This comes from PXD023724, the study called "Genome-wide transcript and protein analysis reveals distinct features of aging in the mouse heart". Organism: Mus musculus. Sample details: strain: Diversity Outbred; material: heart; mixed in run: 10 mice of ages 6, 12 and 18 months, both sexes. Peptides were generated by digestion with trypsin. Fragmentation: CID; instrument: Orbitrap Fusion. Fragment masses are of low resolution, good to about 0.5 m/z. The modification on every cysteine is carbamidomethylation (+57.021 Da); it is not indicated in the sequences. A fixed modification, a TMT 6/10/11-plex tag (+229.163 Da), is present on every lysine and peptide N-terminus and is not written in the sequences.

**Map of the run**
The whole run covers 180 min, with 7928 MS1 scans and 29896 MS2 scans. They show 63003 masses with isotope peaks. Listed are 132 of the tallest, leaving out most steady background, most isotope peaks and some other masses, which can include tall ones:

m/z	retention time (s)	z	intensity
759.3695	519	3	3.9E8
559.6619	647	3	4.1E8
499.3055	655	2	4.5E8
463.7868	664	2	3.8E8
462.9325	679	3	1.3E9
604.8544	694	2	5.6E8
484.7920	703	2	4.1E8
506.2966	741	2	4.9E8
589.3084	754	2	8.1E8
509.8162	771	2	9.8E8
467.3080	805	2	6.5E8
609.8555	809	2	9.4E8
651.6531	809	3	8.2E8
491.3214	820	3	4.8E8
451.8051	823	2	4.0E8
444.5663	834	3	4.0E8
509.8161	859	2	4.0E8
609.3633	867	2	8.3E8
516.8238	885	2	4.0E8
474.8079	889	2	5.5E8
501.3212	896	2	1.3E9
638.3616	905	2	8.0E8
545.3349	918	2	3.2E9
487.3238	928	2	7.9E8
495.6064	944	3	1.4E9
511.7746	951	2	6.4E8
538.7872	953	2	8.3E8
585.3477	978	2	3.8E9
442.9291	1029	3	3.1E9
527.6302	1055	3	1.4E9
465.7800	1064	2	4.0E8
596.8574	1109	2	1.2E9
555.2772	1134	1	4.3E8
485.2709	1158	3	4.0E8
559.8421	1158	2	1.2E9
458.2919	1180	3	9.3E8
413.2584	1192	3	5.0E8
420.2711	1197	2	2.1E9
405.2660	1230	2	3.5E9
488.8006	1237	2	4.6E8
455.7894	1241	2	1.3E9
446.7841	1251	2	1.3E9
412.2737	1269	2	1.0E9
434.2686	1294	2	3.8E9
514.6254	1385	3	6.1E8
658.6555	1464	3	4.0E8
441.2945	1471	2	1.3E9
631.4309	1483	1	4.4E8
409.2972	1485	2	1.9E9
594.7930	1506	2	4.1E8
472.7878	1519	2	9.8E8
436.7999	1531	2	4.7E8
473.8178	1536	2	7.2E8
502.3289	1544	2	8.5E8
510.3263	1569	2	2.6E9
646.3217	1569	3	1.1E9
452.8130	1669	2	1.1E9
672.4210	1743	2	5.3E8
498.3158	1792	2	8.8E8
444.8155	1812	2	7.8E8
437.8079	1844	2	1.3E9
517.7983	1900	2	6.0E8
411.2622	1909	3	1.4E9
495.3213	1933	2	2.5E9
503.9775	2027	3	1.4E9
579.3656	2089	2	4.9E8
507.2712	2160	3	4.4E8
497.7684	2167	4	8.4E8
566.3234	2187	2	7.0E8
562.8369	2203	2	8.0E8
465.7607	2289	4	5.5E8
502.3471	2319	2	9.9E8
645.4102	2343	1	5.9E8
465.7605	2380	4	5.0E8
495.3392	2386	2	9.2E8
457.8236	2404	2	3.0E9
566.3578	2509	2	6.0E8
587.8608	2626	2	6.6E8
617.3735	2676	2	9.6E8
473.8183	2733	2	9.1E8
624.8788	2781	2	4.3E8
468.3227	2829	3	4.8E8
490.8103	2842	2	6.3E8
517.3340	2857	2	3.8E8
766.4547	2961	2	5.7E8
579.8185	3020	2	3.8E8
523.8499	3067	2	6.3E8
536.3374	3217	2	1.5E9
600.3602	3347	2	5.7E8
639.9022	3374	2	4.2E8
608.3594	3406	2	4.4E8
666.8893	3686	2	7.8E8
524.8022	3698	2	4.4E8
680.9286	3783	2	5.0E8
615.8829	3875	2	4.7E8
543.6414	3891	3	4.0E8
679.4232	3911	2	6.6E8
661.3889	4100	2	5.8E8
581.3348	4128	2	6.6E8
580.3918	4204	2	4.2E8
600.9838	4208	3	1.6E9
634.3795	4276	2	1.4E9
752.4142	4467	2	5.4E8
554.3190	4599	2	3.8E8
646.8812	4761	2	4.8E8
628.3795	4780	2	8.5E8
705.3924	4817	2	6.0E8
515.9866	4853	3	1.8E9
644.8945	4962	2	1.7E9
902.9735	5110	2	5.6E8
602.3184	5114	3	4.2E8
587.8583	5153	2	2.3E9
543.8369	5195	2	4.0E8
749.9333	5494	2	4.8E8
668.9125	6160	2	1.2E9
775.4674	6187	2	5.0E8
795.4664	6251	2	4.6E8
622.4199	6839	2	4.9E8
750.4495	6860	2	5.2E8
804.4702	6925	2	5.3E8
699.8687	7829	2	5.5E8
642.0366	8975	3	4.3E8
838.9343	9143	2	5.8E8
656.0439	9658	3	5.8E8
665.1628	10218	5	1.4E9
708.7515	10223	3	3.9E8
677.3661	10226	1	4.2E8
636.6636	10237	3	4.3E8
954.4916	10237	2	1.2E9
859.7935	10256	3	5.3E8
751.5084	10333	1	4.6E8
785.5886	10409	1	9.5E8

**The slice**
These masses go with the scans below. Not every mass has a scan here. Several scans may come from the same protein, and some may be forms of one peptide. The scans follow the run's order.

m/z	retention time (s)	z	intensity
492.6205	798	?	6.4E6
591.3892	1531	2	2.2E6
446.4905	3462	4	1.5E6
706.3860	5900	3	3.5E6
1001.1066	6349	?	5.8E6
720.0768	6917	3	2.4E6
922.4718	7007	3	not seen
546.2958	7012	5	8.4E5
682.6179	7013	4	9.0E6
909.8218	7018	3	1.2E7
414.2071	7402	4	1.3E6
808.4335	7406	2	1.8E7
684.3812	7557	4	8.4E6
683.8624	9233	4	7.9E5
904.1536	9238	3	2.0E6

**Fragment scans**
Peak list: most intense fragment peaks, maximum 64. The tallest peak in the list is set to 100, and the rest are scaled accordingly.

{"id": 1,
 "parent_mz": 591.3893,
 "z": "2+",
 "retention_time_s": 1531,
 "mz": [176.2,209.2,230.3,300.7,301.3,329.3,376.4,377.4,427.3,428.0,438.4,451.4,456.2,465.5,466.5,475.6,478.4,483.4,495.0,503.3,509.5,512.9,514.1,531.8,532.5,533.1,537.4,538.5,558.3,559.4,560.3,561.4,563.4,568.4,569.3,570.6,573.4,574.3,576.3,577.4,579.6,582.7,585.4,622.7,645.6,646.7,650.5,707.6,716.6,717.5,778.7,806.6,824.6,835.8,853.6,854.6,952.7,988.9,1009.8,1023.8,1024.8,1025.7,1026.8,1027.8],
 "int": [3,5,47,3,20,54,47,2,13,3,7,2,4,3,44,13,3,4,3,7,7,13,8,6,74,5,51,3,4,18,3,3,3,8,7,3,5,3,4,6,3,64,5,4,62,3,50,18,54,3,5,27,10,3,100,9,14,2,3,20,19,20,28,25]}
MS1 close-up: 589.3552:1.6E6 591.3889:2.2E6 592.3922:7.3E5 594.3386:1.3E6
Sequences that fit:
#1 VHAIGVK (0.99)
Protein: VWFA domain-containing protein (Col6a6, B9EK79)
Labelled peaks:
- a1, 301.3
- b1, 329.3
- y1, 376.4
- y1 13C, 377.4
- y6^2, 427.3
- a2, 438.4
- b2, 466.5
- y2, 475.6
- a3, 509.5
- y3, 532.5
- b3, 537.4
- b3 13C, 538.5
- p-H2O^2, 582.7
- y4, 645.6
- y4 13C, 646.7
- b4, 650.5
- b5, 707.6
- y5, 716.6
- y5 13C, 717.5
- b6, 806.6
- y6, 853.6
- y6 13C, 854.6

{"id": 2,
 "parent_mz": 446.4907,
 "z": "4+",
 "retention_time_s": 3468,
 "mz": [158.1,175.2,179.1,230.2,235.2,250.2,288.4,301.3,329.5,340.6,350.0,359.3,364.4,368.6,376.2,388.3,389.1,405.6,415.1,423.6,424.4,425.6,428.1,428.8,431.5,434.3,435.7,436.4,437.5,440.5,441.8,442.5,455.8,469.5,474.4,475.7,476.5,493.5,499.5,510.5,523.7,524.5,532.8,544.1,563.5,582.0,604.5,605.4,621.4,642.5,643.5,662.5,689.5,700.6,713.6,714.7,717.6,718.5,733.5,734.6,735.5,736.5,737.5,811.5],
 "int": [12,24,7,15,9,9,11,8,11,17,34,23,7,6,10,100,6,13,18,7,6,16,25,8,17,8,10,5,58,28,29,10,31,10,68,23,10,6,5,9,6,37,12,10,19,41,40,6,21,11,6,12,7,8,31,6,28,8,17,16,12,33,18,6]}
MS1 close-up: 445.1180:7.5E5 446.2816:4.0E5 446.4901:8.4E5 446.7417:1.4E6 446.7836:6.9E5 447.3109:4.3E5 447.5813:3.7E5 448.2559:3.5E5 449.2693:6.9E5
Sequences that fit:
#1 RVYYVHDFDALR (0.98)
Protein: VWFA domain-containing protein (Col6a6, B9EK79)
Labelled peaks:
- y1, 175.2
- y2, 288.4
- b6^3, 350.0
- y3, 359.3
- y6^2, 368.6
- b7^3, 388.3
- y7^2, 437.5
- b5^2, 455.8
- y4, 474.4
- b6^2, 524.5
- b7^2, 582.0
- y5, 621.4
- y6, 736.5
- y6 13C, 737.5
- b4, 811.5

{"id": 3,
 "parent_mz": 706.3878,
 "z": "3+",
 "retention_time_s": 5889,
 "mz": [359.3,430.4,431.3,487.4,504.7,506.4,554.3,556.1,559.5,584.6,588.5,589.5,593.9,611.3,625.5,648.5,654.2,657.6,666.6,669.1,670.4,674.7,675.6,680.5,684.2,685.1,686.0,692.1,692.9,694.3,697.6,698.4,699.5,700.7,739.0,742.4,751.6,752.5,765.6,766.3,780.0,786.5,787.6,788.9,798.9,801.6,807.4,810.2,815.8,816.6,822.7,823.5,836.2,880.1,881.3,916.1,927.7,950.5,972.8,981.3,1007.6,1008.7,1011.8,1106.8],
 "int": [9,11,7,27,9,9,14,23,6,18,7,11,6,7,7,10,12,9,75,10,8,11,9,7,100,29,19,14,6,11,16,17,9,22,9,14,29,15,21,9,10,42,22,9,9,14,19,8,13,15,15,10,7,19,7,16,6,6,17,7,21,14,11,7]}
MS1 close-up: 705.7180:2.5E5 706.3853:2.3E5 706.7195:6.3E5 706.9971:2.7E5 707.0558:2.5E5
Sequences that fit:
#1 IQDLSPQVGQAYTGAALR (0.99)
Protein: VWFA domain-containing protein (Col6a6, B9EK79)
Labelled peaks:
- y3, 359.3
- y4, 430.4
- y5, 487.4
- y10^2, 504.7
- b9^2, 584.6
- y6, 588.5
- b10^2, 648.5
- y13^2, 666.6
- b11^2, 684.2
- y7, 751.6
- y7 13C, 752.5
- b12^2, 765.6
- b5, 786.5
- b5 13C, 787.6
- y8, 822.7
- y8 13C, 823.5
- b15^2, 880.1
- y9, 950.5
- y10, 1007.6
- y10 13C, 1008.7
- b7, 1011.8
- y11, 1106.8

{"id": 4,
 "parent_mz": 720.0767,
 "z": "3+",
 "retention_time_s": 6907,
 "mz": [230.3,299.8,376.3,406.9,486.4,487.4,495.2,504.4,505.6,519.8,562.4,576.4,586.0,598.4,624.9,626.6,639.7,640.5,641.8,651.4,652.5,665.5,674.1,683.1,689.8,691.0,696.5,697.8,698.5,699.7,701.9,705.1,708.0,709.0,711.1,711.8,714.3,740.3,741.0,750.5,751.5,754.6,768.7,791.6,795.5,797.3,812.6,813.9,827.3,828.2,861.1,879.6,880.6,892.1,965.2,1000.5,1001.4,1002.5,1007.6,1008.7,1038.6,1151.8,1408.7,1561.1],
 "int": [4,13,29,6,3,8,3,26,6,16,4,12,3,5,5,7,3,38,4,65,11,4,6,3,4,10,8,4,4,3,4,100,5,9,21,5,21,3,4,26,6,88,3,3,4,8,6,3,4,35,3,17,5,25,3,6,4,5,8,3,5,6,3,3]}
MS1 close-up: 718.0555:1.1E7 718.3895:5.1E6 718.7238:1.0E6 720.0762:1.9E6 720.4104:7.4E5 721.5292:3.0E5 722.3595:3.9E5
Sequences that fit:
#1 RPDITPELQEVFQK (0.99)
Protein: Alpha-1-acid glycoprotein (Orm1, Q91X23)
Labelled peaks:
- b3^2, 299.8
- y1, 376.3
- b5^2, 406.9
- y2-H2O, 486.4
- y2-NH3, 487.4
- y2, 504.4
- b7^2, 519.8
- b8^2, 576.4
- b3, 598.4
- b9^2, 640.5
- y3, 651.4
- y3 13C, 652.5
- y9^2, 674.1
- b10^2, 705.1
- p-H2O^3, 714.3
- y4, 750.5
- y4 13C, 751.5
- b11^2, 754.6
- b5-NH3, 795.5
- b5, 812.6
- b12^2, 828.2
- y5, 879.6
- y5 13C, 880.6
- b13^2, 892.1
- y6, 1007.6
- y6 13C, 1008.7
- b7, 1038.6
- b8, 1151.8
- b10, 1408.7

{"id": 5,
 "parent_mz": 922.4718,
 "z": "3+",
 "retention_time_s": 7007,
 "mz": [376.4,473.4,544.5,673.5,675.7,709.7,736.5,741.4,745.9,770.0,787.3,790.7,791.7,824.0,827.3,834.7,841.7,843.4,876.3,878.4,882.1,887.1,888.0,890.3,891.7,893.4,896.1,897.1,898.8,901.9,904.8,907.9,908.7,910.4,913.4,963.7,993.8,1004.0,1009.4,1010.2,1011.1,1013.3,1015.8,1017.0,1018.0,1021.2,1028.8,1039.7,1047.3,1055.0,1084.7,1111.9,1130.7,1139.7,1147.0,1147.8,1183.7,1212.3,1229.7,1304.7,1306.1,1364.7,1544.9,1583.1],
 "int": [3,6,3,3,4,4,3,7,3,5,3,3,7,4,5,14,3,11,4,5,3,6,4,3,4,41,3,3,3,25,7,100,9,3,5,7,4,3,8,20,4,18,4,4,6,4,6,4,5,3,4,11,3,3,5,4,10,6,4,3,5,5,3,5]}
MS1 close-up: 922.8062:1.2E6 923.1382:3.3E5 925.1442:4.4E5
Sequences that fit: no confident match

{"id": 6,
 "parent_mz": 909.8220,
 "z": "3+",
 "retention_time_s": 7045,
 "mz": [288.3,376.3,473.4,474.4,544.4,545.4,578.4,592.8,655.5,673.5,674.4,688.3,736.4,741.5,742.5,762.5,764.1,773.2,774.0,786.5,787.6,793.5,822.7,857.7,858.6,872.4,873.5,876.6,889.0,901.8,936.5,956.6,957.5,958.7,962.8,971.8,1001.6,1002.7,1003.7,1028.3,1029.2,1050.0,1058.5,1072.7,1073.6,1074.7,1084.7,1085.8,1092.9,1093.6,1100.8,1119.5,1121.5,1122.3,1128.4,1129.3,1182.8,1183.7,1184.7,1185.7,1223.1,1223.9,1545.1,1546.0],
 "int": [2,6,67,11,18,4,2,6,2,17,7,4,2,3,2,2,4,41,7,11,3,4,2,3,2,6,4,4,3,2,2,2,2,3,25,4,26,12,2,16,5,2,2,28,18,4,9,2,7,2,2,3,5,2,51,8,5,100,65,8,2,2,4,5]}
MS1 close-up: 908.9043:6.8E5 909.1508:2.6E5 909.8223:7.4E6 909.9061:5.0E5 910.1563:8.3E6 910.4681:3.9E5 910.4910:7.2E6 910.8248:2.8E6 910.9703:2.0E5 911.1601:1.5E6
Sequences that fit:
#1 LYTEGYQVPPGATYTAIEAPK (0.99)
Protein: NADH dehydrogenase [ubiquinone] iron-sulfur protein 2, mitochondrial (Ndufs2, Q91WD5)
Labelled peaks:
- y1, 376.3
- y2, 473.4
- y2 13C, 474.4
- y3, 544.4
- y3 13C, 545.4
- y4, 673.5
- y4 13C, 674.4
- b4, 736.4
- y13-H2O^2, 764.1
- y13^2, 773.2
- y5, 786.5
- y5 13C, 787.6
- b5, 793.5
- y6, 857.7
- b14-H2O^2, 876.6
- b6, 956.6
- b6 13C, 957.5
- y7, 958.7
- b16-H2O^2, 962.8
- b16^2, 971.8
- b17^2, 1028.3
- b7, 1084.7
- b7 13C, 1085.8
- b18^2, 1092.9
- b19^2, 1128.4
- b8, 1183.7
- b8 13C, 1184.7

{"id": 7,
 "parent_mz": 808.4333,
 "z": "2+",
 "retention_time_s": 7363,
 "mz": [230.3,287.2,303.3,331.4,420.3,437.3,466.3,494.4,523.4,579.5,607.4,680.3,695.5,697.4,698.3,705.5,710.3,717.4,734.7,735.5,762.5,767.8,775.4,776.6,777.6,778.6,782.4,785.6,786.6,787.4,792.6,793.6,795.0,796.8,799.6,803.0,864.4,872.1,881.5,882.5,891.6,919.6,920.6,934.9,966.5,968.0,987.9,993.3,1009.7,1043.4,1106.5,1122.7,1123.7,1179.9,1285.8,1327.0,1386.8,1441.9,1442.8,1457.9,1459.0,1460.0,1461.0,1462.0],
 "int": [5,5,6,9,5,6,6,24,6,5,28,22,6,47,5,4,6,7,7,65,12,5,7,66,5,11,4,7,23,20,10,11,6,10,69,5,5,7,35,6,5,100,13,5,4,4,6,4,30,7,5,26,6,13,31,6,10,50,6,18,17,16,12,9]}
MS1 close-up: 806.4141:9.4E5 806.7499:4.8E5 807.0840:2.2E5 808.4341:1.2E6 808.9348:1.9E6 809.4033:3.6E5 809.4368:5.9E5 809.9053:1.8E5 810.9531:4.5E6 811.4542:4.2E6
Sequences that fit:
#1 TYLQALPYFDR (0.99)
Protein: NADH dehydrogenase [ubiquinone] iron-sulfur protein 2, mitochondrial (Ndufs2, Q91WD5)
Labelled peaks:
- a1, 303.3
- b1, 331.4
- y3-NH3, 420.3
- y3, 437.3
- a2, 466.3
- b2, 494.4
- a3, 579.5
- b3, 607.4
- y5-NH3, 680.3
- y5, 697.4
- y5 13C, 698.3
- b4-H2O, 717.4
- b4, 735.5
- a5, 778.6
- y6-H2O, 792.6
- y6-NH3, 793.6
- p-H2O^2, 799.6
- y7, 881.5
- y7 13C, 882.5
- a6, 891.6
- b6, 919.6
- b6 13C, 920.6
- y8, 1009.7
- y9, 1122.7
- y9 13C, 1123.7
- b8, 1179.9
- y10, 1285.8
- b10, 1441.9
- b10 13C, 1442.8

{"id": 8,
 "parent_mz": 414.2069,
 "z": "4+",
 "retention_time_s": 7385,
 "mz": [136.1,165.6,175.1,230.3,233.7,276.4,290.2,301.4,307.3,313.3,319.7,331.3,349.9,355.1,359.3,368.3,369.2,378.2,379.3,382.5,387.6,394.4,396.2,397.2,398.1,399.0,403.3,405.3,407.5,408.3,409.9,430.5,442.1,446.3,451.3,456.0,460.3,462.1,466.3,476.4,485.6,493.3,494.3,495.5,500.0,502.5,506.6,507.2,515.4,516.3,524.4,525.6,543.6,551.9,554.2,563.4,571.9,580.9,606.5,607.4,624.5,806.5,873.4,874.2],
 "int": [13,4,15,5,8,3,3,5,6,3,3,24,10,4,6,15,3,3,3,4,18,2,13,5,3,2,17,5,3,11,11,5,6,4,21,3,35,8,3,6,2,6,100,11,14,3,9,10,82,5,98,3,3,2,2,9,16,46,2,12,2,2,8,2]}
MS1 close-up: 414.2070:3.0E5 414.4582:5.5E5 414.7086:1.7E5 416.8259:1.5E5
Against scan 7, this peptide measures about 37.95 Da heavier. The peaks in common include scan 7's b1, b2 and b3.
Sequences that fit:
#1 TYLQALPYFDR + a calcium ion in place of two protons (+37.947 Da) (site open) (0.90)
Protein: NADH dehydrogenase [ubiquinone] iron-sulfur protein 2, mitochondrial (Ndufs2, Q91WD5)
Labelled peaks:
- immonium Y, 136.1
- y1, 175.1
- b1, 331.3
- y5^2, 368.3
- p-H2O^4, 409.9
- b6-H2O^2 or y7-H2O^2, 451.3
- y7^2 or b6^2, 460.3
- a2, 466.3
- b2-H2O, 476.4
- b2, 494.3
- b2 13C, 495.5
- b7-H2O^2, 500.0
- y8-H2O^2, 515.4
- y8^2, 524.4
- y9-H2O^2, 571.9
- y9^2, 580.9
- b3, 607.4
- b5, 806.5

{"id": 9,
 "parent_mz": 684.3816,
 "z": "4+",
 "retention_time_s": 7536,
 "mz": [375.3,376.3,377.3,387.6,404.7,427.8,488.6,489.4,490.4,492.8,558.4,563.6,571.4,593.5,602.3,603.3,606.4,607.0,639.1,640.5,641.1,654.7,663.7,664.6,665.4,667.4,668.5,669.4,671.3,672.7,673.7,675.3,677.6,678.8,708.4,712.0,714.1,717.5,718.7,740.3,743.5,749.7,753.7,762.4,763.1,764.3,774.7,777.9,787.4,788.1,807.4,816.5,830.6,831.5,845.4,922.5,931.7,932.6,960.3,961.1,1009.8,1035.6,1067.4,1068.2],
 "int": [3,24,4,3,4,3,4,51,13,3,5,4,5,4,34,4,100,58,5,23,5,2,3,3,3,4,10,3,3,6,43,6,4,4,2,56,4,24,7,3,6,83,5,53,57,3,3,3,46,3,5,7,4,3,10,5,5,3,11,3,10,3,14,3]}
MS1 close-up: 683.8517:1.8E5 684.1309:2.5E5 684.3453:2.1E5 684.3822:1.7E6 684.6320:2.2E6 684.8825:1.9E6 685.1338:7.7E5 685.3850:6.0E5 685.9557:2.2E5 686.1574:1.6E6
Sequences that fit:
#1 ETAHWKPPPWN[+0.9840]DVDILK (0.85)
Protein: NADH dehydrogenase [ubiquinone] iron-sulfur protein 2, mitochondrial (Ndufs2, Q91WD5)
Labelled peaks:
- y1, 376.3
- y1 13C, 377.3
- y2, 489.4
- y2 13C, 490.4
- y3 or b11^3, 602.3
- b6^2, 606.4
- b12^3 or a4, 640.5
- y9^2, 665.4
- b4, 668.5
- b4 13C, 669.4
- b13^3, 673.7
- b14^3, 712.0
- y4, 717.5
- y4 13C, 718.7
- b15^3, 749.7
- y11^2, 762.4
- b16^3, 787.4
- y5, 816.5
- b10^2, 845.4
- y6, 931.7
- y6 13C, 932.6
- b12^2, 960.3
- b13^2, 1009.8
- b14^2, 1067.4

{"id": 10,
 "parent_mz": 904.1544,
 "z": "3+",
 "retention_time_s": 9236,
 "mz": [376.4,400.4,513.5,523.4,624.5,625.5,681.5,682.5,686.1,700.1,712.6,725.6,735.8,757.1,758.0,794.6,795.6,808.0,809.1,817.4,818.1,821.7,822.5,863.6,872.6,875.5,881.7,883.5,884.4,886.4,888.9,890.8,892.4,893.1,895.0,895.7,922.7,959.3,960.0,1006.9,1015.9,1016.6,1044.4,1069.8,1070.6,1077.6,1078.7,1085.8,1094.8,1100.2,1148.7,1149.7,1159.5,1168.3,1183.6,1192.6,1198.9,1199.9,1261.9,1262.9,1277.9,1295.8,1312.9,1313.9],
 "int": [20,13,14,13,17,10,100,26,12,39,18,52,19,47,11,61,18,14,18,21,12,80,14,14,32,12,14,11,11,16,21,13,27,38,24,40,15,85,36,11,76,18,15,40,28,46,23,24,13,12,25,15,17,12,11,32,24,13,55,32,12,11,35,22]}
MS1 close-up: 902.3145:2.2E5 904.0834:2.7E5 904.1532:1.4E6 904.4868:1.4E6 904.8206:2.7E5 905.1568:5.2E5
Sequences that fit:
#1 VALAQYSDALHNEFQLGTFK (0.99)
Protein: VWFA domain-containing protein (Col6a6, B9EK79) (or a close relative)
Labelled peaks:
- y1, 376.4
- b2, 400.4
- b3, 513.5
- y2, 523.4
- y3, 624.5
- y4, 681.5
- y4 13C, 682.5
- b11^2, 700.1
- b5, 712.6
- y10^2, 725.6
- b12^2, 757.1
- y5, 794.6
- y5 13C, 795.6
- b13^2, 821.7
- b14^2, 895.0
- y6, 922.7
- b15^2, 959.3
- b16-H2O^2, 1006.9
- b16^2, 1015.9
- b17^2, 1044.4
- y7, 1069.8
- y7 13C, 1070.6
- b8, 1077.6
- b8 13C, 1078.7
- b18-H2O^2, 1085.8
- b18^2, 1094.8
- b9, 1148.7
- b9 13C, 1149.7
- b19^2, 1168.3
- y8, 1198.9
- y8 13C, 1199.9
- b10, 1261.9
- b10 13C, 1262.9
- y9-NH3, 1295.8
- y9, 1312.9
- y9 13C, 1313.9

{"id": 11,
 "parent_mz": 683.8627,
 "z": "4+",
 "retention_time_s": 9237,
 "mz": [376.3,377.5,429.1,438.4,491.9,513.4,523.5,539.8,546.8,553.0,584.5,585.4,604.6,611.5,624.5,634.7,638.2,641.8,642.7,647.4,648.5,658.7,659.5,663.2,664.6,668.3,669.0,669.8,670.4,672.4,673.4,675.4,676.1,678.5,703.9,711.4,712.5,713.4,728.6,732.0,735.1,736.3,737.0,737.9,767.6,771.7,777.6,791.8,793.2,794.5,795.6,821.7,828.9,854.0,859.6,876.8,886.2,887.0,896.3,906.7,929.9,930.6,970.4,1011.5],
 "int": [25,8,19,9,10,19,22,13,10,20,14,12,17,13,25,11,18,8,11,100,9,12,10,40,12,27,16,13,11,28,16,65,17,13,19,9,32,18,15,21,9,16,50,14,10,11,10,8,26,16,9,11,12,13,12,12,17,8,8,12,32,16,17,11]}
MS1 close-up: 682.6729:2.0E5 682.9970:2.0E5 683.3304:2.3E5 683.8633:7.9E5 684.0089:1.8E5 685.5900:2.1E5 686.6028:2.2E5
Sequences that fit: unknown

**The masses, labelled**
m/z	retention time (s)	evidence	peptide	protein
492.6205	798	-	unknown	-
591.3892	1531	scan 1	VHAIGVK	Col6a6
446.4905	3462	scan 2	RVYYVHDFDALR	Col6a6
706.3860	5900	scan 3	IQDLSPQVGQAYTGAALR	Col6a6
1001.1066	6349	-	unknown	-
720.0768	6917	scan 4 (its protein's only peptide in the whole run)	RPDITPELQEVFQK	Orm1 (rests on one peptide)
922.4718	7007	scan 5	unknown	-
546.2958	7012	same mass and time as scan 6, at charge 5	LYTEGYQVPPGATYTAIEAPK	Ndufs2
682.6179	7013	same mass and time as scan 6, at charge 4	LYTEGYQVPPGATYTAIEAPK	Ndufs2
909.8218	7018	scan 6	LYTEGYQVPPGATYTAIEAPK	Ndufs2
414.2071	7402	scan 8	TYLQALPYFDR with a calcium ion in place of two protons (+37.947 Da) (unlocalised)	Ndufs2
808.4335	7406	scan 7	TYLQALPYFDR	Ndufs2
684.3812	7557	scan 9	ETAHWKPPPWN[+0.9840]DVDILK	Ndufs2
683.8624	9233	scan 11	unknown	-
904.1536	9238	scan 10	VALAQYSDALHNEFQLGTFK	Col6a6 (or a close relative)

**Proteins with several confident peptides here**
- Scans 1, 2, 3 and 10: 4 peptides of VWFA domain-containing protein (Col6a6, B9EK79). These scans cover residues 65-84, 295-312, 566-572 and 588-599 of its 1182 residues. 1 of the peptides could also come from a close relative.
- Scans 6, 7, 8 and 9: 3 peptides of NADH dehydrogenase [ubiquinone] iron-sulfur protein 2, mitochondrial (Ndufs2, Q91WD5). These scans cover residues 57-73, 128-138 and 384-404 of its 463 residues.